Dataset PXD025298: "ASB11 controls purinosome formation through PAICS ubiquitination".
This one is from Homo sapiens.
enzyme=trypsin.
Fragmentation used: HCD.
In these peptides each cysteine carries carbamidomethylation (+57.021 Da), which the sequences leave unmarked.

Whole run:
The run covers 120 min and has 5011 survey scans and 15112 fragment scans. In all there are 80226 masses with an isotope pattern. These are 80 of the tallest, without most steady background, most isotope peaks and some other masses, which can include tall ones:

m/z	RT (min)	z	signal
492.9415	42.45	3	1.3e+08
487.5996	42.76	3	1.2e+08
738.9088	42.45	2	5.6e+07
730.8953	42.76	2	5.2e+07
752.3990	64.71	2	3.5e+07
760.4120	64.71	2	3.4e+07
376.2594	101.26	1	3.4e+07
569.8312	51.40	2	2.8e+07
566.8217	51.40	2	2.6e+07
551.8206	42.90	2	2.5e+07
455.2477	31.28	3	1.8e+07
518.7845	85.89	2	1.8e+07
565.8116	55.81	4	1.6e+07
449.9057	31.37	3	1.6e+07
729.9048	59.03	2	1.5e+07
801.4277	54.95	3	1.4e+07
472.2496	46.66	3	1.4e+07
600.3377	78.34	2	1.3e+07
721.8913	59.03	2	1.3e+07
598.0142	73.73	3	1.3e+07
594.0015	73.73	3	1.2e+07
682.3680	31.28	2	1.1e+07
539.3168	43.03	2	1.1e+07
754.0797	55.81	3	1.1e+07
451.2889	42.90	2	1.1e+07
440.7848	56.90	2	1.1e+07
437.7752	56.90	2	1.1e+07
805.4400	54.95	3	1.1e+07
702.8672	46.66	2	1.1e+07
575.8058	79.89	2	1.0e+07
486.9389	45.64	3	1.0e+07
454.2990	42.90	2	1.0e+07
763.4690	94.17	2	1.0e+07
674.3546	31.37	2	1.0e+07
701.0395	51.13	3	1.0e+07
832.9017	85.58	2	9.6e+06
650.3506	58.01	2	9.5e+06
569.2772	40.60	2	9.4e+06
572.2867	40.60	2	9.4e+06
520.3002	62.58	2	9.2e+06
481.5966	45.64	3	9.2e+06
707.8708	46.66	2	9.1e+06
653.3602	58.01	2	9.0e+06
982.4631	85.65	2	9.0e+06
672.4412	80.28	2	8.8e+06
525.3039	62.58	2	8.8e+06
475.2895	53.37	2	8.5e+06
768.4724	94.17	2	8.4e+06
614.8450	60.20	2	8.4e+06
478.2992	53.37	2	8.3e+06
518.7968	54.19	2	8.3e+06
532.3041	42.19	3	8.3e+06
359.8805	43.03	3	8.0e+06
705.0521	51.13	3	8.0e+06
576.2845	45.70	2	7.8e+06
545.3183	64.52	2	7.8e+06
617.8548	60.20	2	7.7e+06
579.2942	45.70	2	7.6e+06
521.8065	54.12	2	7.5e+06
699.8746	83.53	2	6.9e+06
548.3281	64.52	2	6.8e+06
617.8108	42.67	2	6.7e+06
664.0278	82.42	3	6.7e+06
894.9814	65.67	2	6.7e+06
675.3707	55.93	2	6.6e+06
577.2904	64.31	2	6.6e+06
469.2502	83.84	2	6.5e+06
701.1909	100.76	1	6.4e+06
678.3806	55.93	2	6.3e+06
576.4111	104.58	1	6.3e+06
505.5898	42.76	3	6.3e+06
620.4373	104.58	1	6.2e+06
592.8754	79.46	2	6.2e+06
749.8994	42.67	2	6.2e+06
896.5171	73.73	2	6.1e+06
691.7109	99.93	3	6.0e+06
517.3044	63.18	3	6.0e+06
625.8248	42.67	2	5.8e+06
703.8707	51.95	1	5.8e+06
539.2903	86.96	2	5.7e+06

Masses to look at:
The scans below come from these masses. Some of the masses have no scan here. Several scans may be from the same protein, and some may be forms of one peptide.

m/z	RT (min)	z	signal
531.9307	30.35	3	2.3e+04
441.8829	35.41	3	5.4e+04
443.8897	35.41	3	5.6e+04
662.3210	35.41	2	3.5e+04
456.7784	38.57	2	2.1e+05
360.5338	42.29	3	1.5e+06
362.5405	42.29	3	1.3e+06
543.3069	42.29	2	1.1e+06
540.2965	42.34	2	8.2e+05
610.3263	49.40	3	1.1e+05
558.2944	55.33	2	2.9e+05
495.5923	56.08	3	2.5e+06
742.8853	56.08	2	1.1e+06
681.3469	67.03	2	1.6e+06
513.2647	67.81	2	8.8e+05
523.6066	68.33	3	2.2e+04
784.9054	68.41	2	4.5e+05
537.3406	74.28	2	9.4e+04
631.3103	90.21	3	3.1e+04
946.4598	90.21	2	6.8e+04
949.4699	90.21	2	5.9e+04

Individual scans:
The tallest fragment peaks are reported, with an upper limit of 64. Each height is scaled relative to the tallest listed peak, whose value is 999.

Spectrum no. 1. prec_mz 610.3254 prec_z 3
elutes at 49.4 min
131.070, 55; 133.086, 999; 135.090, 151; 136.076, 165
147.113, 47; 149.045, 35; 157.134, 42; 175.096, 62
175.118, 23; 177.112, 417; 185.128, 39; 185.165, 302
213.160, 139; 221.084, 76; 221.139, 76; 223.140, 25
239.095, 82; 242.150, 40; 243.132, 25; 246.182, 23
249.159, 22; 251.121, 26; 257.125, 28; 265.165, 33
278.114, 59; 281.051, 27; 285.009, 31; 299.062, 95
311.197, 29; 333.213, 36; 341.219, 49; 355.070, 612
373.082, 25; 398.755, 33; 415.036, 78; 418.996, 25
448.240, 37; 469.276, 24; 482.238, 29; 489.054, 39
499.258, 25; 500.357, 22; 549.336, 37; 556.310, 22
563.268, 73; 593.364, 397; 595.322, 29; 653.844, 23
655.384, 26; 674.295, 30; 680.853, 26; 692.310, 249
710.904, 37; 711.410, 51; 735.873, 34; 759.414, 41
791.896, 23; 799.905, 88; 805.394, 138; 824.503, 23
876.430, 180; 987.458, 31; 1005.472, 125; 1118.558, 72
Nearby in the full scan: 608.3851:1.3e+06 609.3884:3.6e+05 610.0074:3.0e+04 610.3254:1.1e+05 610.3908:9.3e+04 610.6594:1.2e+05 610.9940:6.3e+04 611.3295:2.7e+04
Possible sequences:
1. VLQQK[GG]LEAIEDDSVK: 0.99
Assigned peaks:
mz,ion
147.113,y1
246.182,y2
333.213,y3
448.240,y4
563.268,y5
692.310,y6
805.394,y7
876.430,y8
1005.472,y9
1118.558,y10
680.853,y11(2+)
213.160,b2
341.219,b3
469.276,b4
711.410,b5
824.503,b6
674.295,y6-H2O
987.458,y9-H2O
735.873,y12-H2O(2+)
799.905,y13-H2O(2+)
185.165,a2
499.258,int(QQK[GG])
556.310,int(K[GG]LEA)

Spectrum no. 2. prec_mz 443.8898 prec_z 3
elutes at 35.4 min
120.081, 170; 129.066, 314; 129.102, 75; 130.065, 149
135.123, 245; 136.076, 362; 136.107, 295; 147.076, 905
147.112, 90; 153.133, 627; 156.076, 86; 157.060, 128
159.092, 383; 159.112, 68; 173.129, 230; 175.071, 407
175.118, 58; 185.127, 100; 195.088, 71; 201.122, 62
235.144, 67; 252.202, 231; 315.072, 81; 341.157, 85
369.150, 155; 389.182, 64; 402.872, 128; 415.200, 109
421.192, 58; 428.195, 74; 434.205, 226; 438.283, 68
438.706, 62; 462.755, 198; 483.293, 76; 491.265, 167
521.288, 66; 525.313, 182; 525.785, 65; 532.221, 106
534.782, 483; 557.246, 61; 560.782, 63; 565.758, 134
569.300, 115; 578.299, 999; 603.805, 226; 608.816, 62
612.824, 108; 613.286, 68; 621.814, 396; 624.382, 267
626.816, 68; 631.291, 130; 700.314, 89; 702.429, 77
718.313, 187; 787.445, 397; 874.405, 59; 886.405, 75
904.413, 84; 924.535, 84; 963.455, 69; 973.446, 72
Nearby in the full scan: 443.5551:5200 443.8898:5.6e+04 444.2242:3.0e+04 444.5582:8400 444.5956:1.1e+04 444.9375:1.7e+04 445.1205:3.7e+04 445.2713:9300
Possible sequences:
1. SSSSGHYVSWVK[Label:13C(6)]: 0.99
Assigned peaks:
mz,ion
153.133,y1
252.202,y2
438.283,y3
525.313,y4
624.382,y5
787.445,y6
462.755,y7(2+)
491.265,y8(2+)
534.782,y9(2+)
578.299,y10(2+)
621.814,y11(2+)
175.071,b2
135.123,y1-H2O
136.107,y1-NH3
157.060,b2-H2O
147.076,a2
195.088,int(GH)
369.150,int(SSGH)
136.076,imm(Y)
159.092,imm(W)

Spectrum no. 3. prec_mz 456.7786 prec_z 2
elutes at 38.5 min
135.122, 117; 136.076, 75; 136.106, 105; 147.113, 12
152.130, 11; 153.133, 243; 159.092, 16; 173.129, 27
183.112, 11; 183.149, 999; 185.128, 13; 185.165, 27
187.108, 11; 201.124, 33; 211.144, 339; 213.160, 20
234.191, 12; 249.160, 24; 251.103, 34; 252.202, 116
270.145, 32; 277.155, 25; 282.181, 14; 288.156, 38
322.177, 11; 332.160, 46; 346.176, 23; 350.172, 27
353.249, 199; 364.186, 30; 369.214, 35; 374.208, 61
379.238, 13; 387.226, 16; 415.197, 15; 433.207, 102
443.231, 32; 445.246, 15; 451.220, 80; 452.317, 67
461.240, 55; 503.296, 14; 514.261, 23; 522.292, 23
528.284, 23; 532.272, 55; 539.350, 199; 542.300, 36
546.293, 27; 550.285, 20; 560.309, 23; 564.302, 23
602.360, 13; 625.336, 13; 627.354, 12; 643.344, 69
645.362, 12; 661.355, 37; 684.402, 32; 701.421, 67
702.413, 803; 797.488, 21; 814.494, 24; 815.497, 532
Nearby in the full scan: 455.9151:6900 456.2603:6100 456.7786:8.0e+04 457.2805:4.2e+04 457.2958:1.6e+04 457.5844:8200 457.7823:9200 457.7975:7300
Possible sequences:
1. PLYSVTVK[Label:13C(6)]: 0.99
Assigned peaks:
mz,ion
153.133,y1
252.202,y2
353.249,y3
452.317,y4
539.350,y5
702.413,y6
815.497,y7
211.144,b2
374.208,b3
461.240,b4
560.309,b5
661.355,b6
135.122,y1-H2O
136.106,y1-NH3
234.191,y2-H2O
684.402,y6-H2O
797.488,y7-H2O
443.231,b4-H2O
542.300,b5-H2O
643.344,b6-H2O
183.149,a2
173.129,int(VT-CO)
183.112,int(VT-H2O)
187.108,int(SV)
201.124,int(VT)
249.160,int(LY-CO)
251.103,int(YS)
270.145,int(SVT-H2O)
277.155,int(LY)
288.156,int(SVT)
332.160,int(YSV-H2O)
346.176,int(LYS-H2O)
350.172,int(YSV)
364.186,int(LYS)
387.226,int(SVTV)
451.220,int(YSVT)
136.076,imm(Y)

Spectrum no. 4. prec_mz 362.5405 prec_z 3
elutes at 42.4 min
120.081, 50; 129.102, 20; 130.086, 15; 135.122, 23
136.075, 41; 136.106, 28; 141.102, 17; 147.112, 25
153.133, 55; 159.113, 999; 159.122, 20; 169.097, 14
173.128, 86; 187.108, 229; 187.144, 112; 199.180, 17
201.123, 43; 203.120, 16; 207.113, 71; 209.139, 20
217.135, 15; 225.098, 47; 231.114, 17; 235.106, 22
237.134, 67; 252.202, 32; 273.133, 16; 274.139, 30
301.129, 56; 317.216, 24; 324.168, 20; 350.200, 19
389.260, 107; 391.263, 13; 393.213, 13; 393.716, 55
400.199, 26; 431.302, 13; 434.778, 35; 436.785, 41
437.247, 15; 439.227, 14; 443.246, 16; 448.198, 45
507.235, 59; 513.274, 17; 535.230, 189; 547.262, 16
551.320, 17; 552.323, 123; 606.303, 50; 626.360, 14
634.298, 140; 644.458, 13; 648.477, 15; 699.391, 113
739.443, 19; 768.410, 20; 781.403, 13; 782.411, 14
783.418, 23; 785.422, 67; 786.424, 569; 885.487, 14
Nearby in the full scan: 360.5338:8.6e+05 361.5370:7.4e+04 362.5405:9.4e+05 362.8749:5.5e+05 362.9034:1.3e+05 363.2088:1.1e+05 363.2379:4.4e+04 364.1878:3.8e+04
Possible sequences:
1. ISVSFYHVK[Label:13C(6)]: 0.99
Assigned peaks:
mz,ion
153.133,y1
252.202,y2
389.260,y3
552.323,y4
699.391,y5
350.200,y5(2+)
786.424,y6
393.716,y6(2+)
885.487,y7
443.246,y7(2+)
201.123,b2
135.122,y1-H2O
136.106,y1-NH3
768.410,y6-H2O
173.128,a2
274.139,int(SVS)
400.199,int(YHV)
448.198,int(FYH)
535.230,int(SFYH)
547.262,int(FYHV)
120.081,imm(F)
136.075,imm(Y)

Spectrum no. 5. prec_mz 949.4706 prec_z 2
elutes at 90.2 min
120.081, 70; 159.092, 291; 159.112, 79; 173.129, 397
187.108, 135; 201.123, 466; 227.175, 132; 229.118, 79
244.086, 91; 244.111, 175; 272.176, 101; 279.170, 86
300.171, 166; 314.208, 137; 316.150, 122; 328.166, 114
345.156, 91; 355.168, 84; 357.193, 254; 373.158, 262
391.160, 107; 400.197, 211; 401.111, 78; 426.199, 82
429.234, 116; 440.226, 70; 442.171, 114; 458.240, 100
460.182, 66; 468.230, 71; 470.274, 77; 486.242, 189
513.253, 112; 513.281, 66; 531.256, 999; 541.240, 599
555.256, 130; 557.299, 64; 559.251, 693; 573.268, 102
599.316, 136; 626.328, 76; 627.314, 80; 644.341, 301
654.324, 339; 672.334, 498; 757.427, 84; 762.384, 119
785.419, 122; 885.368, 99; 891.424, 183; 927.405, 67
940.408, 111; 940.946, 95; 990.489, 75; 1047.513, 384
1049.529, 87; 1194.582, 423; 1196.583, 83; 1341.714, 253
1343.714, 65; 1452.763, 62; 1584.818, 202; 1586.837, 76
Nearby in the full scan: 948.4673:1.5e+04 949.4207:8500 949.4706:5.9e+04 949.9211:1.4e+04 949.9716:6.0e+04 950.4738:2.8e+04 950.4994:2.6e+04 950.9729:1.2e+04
Possible sequences:
1. SLIDQFFGVEFETTMK[Label:13C(6)]: 0.99
Assigned peaks:
mz,ion
762.384,y6
891.424,y7
990.489,y8
1047.513,y9
1194.582,y10
201.123,b2
314.208,b3
429.234,b4
557.299,b5
173.129,a2
391.160,int(DQF)
120.081,imm(F)

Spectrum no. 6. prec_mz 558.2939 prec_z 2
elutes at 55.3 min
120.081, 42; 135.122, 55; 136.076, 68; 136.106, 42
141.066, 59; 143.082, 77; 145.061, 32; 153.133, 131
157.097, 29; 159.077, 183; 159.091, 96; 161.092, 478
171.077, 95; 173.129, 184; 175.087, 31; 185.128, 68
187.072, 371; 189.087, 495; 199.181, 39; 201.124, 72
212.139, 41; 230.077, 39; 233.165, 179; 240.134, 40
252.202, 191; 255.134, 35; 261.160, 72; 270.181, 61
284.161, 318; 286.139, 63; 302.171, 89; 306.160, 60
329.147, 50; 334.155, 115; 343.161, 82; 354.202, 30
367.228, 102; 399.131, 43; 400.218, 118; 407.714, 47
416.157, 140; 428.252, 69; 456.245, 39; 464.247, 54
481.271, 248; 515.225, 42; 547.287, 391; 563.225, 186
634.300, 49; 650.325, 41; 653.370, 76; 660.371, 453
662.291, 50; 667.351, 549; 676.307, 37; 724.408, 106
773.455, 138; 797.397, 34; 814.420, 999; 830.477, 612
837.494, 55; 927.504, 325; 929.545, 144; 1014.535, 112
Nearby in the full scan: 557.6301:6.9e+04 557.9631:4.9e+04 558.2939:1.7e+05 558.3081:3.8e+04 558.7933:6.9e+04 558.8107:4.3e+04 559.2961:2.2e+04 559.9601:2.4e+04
Possible sequences:
1. TSIFWNDVK[Label:13C(6)]: 0.99
Assigned peaks:
mz,ion
153.133,y1
252.202,y2
367.228,y3
481.271,y4
667.351,y5
814.420,y6
407.714,y6(2+)
927.504,y7
1014.535,y8
189.087,b2
302.171,b3
135.122,y1-H2O
136.106,y1-NH3
650.325,y5-NH3
797.397,y6-NH3
171.077,b2-H2O
284.161,b3-H2O
161.092,a2
173.129,int(SI-CO)
201.124,int(SI)
230.077,int(ND)
233.165,int(IF-CO)
261.160,int(IF)
306.160,int(FW-CO)
329.147,int(NDV)
334.155,int(FW)
416.157,int(WND)
515.225,int(WNDV)
563.225,int(FWND)
120.081,imm(F)
159.091,imm(W)

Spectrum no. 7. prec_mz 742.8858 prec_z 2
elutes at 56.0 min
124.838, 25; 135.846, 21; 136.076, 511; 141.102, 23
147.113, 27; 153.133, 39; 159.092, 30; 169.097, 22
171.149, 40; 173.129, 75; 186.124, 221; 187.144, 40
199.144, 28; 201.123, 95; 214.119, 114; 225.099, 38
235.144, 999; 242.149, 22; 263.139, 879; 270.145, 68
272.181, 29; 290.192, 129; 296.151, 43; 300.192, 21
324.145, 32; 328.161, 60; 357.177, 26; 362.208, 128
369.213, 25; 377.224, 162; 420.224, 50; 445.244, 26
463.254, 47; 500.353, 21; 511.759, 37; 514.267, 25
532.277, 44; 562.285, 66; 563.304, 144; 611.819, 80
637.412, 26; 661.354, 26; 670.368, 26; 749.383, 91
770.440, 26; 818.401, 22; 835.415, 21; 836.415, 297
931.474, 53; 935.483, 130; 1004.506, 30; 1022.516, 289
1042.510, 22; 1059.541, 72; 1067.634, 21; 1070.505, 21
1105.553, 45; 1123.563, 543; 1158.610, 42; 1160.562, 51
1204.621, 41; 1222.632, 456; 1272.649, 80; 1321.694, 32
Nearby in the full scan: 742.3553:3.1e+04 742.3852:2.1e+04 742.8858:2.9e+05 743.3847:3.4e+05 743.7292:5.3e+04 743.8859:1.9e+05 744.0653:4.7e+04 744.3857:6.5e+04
Possible sequences:
1. YVVTSVSWWSHK[Label:13C(6)]: 0.99
Assigned peaks:
mz,ion
153.133,y1
290.192,y2
377.224,y3
563.304,y4
749.383,y5
836.415,y6
935.483,y7
1022.516,y8
511.759,y8(2+)
1123.563,y9
562.285,y9(2+)
1222.632,y10
611.819,y10(2+)
1321.694,y11
661.354,y11(2+)
263.139,b2
362.208,b3
463.254,b4
272.181,y2-H2O
818.401,y6-H2O
1004.506,y8-H2O
1105.553,y9-H2O
1204.621,y10-H2O
445.244,b4-H2O
532.277,b5-H2O
235.144,a2
171.149,int(VV-CO)
173.129,int(VT-CO)
199.144,int(VV)
201.123,int(VT)
225.099,int(SH)
300.192,int(VVT)
136.076,imm(Y)
159.092,imm(W)

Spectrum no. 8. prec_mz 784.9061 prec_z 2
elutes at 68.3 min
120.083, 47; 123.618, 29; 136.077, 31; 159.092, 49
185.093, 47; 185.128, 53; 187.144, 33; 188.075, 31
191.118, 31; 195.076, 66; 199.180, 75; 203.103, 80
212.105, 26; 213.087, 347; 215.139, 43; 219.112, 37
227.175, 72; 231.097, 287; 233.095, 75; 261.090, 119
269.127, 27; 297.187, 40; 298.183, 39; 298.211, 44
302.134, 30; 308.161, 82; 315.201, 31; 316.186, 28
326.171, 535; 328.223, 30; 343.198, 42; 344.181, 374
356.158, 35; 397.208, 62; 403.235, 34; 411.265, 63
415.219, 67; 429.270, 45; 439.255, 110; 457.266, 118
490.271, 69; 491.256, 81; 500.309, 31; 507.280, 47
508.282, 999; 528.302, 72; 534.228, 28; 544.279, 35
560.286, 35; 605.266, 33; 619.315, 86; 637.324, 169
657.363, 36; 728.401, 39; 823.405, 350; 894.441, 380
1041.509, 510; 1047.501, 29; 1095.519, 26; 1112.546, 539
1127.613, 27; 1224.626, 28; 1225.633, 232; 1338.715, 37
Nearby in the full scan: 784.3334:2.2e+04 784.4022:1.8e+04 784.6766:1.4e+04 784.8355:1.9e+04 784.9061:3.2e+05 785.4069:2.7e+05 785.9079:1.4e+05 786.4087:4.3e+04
Possible sequences:
1. ETIIAFAWEPNGSK[Label:13C(6)]: 0.99
Assigned peaks:
mz,ion
297.187,y3
508.282,y5
637.324,y6
823.405,y7
894.441,y8
1041.509,y9
1112.546,y10
1225.633,y11
1338.715,y12
231.097,b2
344.181,b3
457.266,b4
528.302,b5
490.271,y5-H2O
491.256,y5-NH3
619.315,y6-H2O
1095.519,y10-NH3
213.087,b2-H2O
326.171,b3-H2O
439.255,b4-H2O
657.363,b6-H2O
728.401,b7-H2O
203.103,a2
316.186,a3
429.270,a4
500.309,a5
185.128,int(IA)
187.144,int(TI-CO)
191.118,int(AF-CO)
199.180,int(II-CO)
212.105,int(PN)
215.139,int(TI)
219.112,int(AF)
227.175,int(II)
269.127,int(PNG)
298.211,int(IIA)
328.223,int(TII)
356.158,int(PNGS)
403.235,int(IAFA)
534.228,int(FAWE)
120.083,imm(F)
159.092,imm(W)

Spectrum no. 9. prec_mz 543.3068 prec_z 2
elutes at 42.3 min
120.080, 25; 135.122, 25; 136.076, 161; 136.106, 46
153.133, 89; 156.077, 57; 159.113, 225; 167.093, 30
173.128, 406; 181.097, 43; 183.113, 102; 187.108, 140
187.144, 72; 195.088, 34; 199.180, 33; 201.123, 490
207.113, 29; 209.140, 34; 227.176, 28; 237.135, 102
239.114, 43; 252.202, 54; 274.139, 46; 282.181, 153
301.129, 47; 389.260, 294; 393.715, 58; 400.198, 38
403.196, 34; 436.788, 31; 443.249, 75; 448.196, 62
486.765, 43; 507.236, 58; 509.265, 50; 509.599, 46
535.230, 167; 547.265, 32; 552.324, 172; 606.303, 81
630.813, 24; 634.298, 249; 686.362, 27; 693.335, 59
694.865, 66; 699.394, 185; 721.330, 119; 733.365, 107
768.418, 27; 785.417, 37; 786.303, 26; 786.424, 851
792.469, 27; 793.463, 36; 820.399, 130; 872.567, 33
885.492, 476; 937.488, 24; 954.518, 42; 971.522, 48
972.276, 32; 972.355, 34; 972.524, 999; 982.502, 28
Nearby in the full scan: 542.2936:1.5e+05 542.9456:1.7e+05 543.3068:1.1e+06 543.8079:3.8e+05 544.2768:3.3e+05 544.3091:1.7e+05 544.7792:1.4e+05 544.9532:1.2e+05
The same neutral mass as scan 4, in a different charge state and at about the same time. Shared peaks include scan 4's y2, y3, y4, y5, y6, y6(2+), y7 and y7(2+).
Possible sequences:
1. ISVSFYHVK[Label:13C(6)]: 0.99
Assigned peaks:
mz,ion
153.133,y1
252.202,y2
389.260,y3
552.324,y4
699.394,y5
786.424,y6
393.715,y6(2+)
885.492,y7
443.249,y7(2+)
972.524,y8
486.765,y8(2+)
201.123,b2
135.122,y1-H2O
136.106,y1-NH3
768.418,y6-H2O
954.518,y8-H2O
183.113,b2-H2O
282.181,b3-H2O
173.128,a2
159.113,int(SV-CO)
187.108,int(SV)
209.140,int(HV-CO)
237.135,int(HV)
274.139,int(SVS)
301.129,int(YH)
400.198,int(YHV)
448.196,int(FYH)
535.230,int(SFYH)
547.265,int(FYHV)
120.080,imm(F)
136.076,imm(Y)

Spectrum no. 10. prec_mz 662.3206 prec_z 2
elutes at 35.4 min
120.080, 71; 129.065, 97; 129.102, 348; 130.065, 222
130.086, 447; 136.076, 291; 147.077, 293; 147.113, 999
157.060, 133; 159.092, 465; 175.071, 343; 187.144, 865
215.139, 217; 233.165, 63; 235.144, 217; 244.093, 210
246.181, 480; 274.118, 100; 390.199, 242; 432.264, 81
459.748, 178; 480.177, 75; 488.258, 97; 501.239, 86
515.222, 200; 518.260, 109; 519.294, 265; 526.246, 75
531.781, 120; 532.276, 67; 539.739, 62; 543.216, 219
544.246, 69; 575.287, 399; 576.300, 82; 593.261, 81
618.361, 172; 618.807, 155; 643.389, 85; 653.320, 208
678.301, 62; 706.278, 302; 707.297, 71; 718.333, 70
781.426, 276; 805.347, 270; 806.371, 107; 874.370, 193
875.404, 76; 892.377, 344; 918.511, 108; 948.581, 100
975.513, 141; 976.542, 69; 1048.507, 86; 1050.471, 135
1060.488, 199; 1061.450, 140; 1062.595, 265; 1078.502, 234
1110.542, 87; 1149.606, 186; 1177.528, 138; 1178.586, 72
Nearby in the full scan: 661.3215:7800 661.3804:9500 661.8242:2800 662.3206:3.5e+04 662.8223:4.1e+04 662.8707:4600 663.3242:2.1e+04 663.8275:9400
Relative to scan 2, the neutral mass is about 6.02 Da lighter. Recurring here: that scan's b2. Shifted by that mass: that scan's y1 to 147.113, y2 to 246.181, y3 to 432.264, y4 to 519.294, y5 to 618.361.
Possible sequences:
1. SSSSGHYVSWVK: 0.99
Assigned peaks:
mz,ion
147.113,y1
246.181,y2
432.264,y3
519.294,y4
618.361,y5
781.426,y6
459.748,y7(2+)
975.513,y8
488.258,y8(2+)
531.781,y9(2+)
575.287,y10(2+)
618.807,y11(2+)
175.071,b2
543.216,b6
706.278,b7
805.347,b8
892.377,b9
539.739,b10(2+)
1177.528,b11
129.102,y1-H2O
130.086,y1-NH3
157.060,b2-H2O
244.093,b3-H2O
874.370,b9-H2O
147.077,a2
515.222,a6
653.320,precursor-H2O(2+)
274.118,int(SW)
136.076,imm(Y)
159.092,imm(W)
532.276,y9(2+) M+1

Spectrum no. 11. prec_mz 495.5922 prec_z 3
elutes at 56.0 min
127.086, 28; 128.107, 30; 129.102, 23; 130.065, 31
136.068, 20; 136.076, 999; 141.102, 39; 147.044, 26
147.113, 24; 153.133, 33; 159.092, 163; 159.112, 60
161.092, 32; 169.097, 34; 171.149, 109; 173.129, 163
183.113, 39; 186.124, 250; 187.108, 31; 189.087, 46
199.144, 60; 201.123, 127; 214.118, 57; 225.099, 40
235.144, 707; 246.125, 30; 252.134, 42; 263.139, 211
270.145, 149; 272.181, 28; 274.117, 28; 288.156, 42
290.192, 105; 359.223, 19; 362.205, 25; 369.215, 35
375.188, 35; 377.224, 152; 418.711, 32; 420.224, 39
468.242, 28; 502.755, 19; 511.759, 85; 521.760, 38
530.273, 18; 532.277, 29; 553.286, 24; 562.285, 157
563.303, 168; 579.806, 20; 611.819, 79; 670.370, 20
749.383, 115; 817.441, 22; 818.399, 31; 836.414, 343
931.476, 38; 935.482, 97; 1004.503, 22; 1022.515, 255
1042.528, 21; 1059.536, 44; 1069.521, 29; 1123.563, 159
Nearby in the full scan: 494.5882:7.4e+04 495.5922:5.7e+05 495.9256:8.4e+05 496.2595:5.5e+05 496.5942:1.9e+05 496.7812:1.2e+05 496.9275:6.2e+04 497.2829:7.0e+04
Same neutral mass as scan 7, in a different charge state and at about the same time. Shared peaks include that scan's y5, y6, y7, y8, y8(2+), y9, y9(2+) and y10(2+).
Possible sequences:
1. YVVTSVSWWSHK[Label:13C(6)]: 0.99
Assigned peaks:
mz,ion
153.133,y1
290.192,y2
377.224,y3
563.303,y4
749.383,y5
836.414,y6
418.711,y6(2+)
935.482,y7
468.242,y7(2+)
1022.515,y8
511.759,y8(2+)
1123.563,y9
562.285,y9(2+)
375.188,y9(3+)
611.819,y10(2+)
263.139,b2
362.205,b3
272.181,y2-H2O
818.399,y6-H2O
1004.503,y8-H2O
502.755,y8-H2O(2+)
532.277,b5-H2O
235.144,a2
159.112,int(SV-CO)
161.092,int(TS-CO)
169.097,int(SV-H2O)
171.149,int(VV-CO)
173.129,int(VT-CO)
183.113,int(VT-H2O)
187.108,int(SV)
189.087,int(TS)
199.144,int(VV)
201.123,int(VT)
225.099,int(SH)
246.125,int(SW-CO)
270.145,int(VTS-H2O)
274.117,int(SW)
288.156,int(VTS)
136.076,imm(Y)
159.092,imm(W)

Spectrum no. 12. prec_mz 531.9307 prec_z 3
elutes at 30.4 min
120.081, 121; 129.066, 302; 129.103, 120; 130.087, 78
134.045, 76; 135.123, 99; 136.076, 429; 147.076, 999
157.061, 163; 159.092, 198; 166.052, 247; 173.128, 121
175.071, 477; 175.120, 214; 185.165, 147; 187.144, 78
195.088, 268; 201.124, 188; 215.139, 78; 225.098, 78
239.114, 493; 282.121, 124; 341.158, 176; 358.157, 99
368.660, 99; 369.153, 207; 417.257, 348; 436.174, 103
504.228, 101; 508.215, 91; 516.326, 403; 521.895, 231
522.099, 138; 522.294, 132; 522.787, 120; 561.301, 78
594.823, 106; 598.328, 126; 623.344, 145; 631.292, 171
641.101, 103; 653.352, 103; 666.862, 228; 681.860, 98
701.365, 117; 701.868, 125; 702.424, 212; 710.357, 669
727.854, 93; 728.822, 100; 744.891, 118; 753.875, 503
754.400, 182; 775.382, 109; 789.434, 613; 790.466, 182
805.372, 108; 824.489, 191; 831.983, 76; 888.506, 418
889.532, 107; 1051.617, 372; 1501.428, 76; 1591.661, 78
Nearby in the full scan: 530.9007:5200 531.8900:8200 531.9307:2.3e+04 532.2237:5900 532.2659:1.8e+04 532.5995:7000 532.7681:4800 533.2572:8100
Compared with scan 10, this peptide measures about 270.14 Da heavier. Shared peaks include that scan's b2. Shifted by that mass: scan 10's y1 to 417.257 (y2 here), y2 to 516.326 (y3 here), y3 to 702.424 (y4 here), y4 to 789.434 (y5 here), y5 to 888.506 (y6 here).
Possible sequences:
1. SSSSGHYVSWVK[GG]R: 0.99
Assigned peaks:
mz,ion
175.120,y1
417.257,y2
516.326,y3
702.424,y4
789.434,y5
888.506,y6
594.823,y8(2+)
623.344,y9(2+)
666.862,y10(2+)
753.875,y12(2+)
175.071,b2
805.372,b8
710.357,b12(2+)
701.365,y11-H2O(2+)
701.868,y11-NH3(2+)
744.891,y12-H2O(2+)
157.061,b2-H2O
147.076,a2
195.088,int(GH)
282.121,int(SGH)
358.157,int(GHY)
369.153,int(SSGH)
136.076,imm(Y)
159.092,imm(W)

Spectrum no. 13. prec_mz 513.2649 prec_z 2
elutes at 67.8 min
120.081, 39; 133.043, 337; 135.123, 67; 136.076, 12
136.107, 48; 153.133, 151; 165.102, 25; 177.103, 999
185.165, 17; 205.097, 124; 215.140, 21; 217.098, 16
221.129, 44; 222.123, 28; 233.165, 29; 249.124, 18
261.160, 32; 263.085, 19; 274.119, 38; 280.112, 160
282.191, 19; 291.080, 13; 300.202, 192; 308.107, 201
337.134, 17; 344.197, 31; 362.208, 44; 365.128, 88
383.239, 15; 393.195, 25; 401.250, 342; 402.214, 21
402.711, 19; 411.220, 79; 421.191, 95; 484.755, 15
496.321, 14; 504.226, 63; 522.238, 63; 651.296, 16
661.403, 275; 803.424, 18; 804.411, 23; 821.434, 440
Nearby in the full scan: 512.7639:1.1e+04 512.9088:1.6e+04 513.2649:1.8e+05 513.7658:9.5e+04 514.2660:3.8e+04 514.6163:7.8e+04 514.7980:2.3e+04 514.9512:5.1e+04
Possible sequences:
1. GFCFITFK[Label:13C(6)]: 0.99
Assigned peaks:
mz,ion
153.133,y1
300.202,y2
401.250,y3
661.403,y5
821.434,y6
411.220,y6(2+)
484.755,y7(2+)
205.097,b2
365.128,b3
135.123,y1-H2O
136.107,y1-NH3
282.191,y2-H2O
383.239,y3-H2O
496.321,y4-H2O
803.424,y6-H2O
804.411,y6-NH3
402.214,y6-H2O(2+)
402.711,y6-NH3(2+)
177.103,a2
337.134,a3
215.140,int(IT)
221.129,int(TF-CO)
233.165,int(FI-CO)
249.124,int(TF)
261.160,int(FI)
280.112,int(FC-CO)
308.107,int(FC)
344.197,int(FIT-H2O)
362.208,int(FIT)
421.191,int(CFI)
522.238,int(CFIT)
120.081,imm(F)
133.043,imm(C(cam))

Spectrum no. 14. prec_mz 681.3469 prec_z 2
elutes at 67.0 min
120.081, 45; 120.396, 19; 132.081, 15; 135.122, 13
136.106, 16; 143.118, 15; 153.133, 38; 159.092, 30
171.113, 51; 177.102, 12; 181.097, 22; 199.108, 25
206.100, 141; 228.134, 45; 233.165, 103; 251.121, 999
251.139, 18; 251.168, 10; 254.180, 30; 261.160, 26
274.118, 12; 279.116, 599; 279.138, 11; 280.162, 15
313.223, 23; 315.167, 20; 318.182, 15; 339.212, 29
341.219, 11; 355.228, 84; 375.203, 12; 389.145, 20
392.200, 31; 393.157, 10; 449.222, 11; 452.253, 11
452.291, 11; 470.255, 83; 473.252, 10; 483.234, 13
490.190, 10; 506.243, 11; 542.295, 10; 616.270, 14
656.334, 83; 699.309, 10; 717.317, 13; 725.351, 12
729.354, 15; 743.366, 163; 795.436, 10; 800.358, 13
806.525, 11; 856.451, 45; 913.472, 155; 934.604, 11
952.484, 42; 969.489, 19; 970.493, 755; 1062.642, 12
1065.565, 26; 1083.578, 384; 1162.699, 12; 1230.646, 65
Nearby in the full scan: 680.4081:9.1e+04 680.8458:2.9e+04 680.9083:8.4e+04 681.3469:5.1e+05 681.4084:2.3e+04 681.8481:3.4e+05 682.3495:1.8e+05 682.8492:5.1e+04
Possible sequences:
1. MFIGGLSWDTTK[Label:13C(6)]: 0.99
Assigned peaks:
mz,ion
153.133,y1
254.180,y2
355.228,y3
470.255,y4
656.334,y5
743.366,y6
856.451,y7
913.472,y8
970.493,y9
1083.578,y10
542.295,y10(2+)
1230.646,y11
279.116,b2
392.200,b3
449.222,b4
506.243,b5
135.122,y1-H2O
136.106,y1-NH3
725.351,y6-H2O
952.484,y9-H2O
1065.565,y10-H2O
251.121,a2
143.118,int(IG-CO)
171.113,int(IG)
228.134,int(IGG)
233.165,int(FI-CO)
261.160,int(FI)
274.118,int(SW)
315.167,int(GGLS)
318.182,int(FIG)
341.219,int(IGGL)
375.203,int(FIGG)
389.145,int(SWD)
490.190,int(SWDT)
120.081,imm(F)
159.092,imm(W)

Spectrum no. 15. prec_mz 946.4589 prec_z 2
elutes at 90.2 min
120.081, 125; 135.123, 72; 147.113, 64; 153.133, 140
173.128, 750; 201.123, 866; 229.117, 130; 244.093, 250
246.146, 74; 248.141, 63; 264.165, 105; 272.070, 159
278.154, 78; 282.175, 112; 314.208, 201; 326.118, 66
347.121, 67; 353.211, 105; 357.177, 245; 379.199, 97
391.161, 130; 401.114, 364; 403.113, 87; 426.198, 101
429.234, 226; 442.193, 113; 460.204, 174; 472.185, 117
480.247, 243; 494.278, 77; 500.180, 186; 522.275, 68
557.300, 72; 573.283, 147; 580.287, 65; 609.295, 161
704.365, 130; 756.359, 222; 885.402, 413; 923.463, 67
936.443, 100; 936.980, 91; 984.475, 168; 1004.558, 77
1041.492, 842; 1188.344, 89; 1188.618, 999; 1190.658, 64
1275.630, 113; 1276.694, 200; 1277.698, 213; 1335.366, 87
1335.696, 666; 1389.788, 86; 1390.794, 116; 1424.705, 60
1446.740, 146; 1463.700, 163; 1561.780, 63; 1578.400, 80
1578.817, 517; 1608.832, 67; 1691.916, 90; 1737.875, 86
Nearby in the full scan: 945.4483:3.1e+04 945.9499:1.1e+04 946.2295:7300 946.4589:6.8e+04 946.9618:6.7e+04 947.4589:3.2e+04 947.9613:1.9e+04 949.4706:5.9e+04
Relative to scan 5, the neutral mass is about 6.02 Da lighter. The peaks in common include that scan's b2, b3, b4 and b5. Moved by the same mass: scan 5's y6 to 756.359, y7 to 885.402, y8 to 984.475, y9 to 1041.492.
Possible sequences:
1. SLIDQFFGVEFETTMK: 0.99
Assigned peaks:
mz,ion
147.113,y1
278.154,y2
379.199,y3
480.247,y4
609.295,y5
756.359,y6
885.402,y7
984.475,y8
1041.492,y9
1463.700,y12
201.123,b2
314.208,b3
429.234,b4
557.300,b5
704.365,b6
173.128,a2
357.177,int(IDQ)
391.161,int(DQF)
120.081,imm(F)

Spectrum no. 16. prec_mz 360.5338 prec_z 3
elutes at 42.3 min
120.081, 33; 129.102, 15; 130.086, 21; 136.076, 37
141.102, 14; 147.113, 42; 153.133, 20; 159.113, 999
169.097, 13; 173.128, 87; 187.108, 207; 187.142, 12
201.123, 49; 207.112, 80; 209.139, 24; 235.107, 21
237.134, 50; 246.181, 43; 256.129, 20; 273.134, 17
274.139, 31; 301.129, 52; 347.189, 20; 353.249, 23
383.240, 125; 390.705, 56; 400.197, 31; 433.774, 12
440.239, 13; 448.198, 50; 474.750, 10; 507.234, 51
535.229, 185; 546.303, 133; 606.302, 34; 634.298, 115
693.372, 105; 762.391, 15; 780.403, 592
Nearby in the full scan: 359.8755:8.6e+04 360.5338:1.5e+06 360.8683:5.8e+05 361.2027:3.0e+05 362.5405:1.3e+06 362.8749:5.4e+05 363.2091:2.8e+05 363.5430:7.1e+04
Compared with scan 9, this peptide measures about 6.02 Da lighter. The peaks in common include that scan's b2. Shifted by that mass: that scan's y1 to 147.113, y2 to 246.181, y3 to 383.240, y4 to 546.303, y5 to 693.372.
Possible sequences:
1. ISVSFYHVK: 0.99
Assigned peaks:
mz,ion
147.113,y1
246.181,y2
383.240,y3
546.303,y4
693.372,y5
347.189,y5(2+)
780.403,y6
390.705,y6(2+)
440.239,y7(2+)
201.123,b2
129.102,y1-H2O
130.086,y1-NH3
762.391,y6-H2O
474.750,y8-H2O(2+)
173.128,a2
256.129,int(SVS-H2O)
274.139,int(SVS)
400.197,int(YHV)
448.198,int(FYH)
535.229,int(SFYH)
120.081,imm(F)
136.076,imm(Y)

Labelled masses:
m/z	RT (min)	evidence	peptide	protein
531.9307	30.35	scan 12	SSSSGHYVSWVK[GG]R	USP14
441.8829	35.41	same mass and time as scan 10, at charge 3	SSSSGHYVSWVK	USP14
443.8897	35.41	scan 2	SSSSGHYVSWVK[Label:13C(6)]	USP14
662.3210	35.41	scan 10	SSSSGHYVSWVK	USP14
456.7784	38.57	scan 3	PLYSVTVK[Label:13C(6)]	USP14
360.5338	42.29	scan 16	ISVSFYHVK	EIF3B
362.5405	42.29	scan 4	ISVSFYHVK[Label:13C(6)]	EIF3B
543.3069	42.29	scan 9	ISVSFYHVK[Label:13C(6)]	EIF3B
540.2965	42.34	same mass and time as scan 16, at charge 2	ISVSFYHVK	EIF3B
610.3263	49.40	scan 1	VLQQK[GG]LEAIEDDSVK	USP14
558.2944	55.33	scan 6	TSIFWNDVK[Label:13C(6)]	EIF3B
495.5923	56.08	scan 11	YVVTSVSWWSHK[Label:13C(6)]	EIF3B
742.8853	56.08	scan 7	YVVTSVSWWSHK[Label:13C(6)]	EIF3B
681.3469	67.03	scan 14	MFIGGLSWDTTK[Label:13C(6)]	HNRNPD
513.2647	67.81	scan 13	GFCFITFK[Label:13C(6)]	HNRNPD
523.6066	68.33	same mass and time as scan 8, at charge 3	ETIIAFAWEPNGSK[Label:13C(6)]	EIF3B
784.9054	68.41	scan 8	ETIIAFAWEPNGSK[Label:13C(6)]	EIF3B
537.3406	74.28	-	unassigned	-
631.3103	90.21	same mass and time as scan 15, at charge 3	SLIDQFFGVEFETTMK	USP14
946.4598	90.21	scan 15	SLIDQFFGVEFETTMK	USP14
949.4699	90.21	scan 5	SLIDQFFGVEFETTMK[Label:13C(6)]	USP14

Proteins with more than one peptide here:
- Scans 1, 2, 3, 5, 10, 12 and 15: 5 peptides of Ubiquitin carboxyl-terminal hydrolase 14 (USP14, P54578). These scans cover residues 2-9, 210-224, 241-256 and 430-442 of its 494 residues.
- Scans 4, 6, 7, 8, 9, 11 and 16: 4 peptides of Eukaryotic translation initiation factor 3 subunit B (EIF3B, P55884). These scans cover residues 316-324, 563-576, 587-595 and 665-676 of its 814 residues.
- Scans 13 and 14: 2 peptides of Heterogeneous nuclear ribonucleoprotein D0 (HNRNPD, Q14103). These scans cover residues 99-110 and 224-231 of its 355 residues.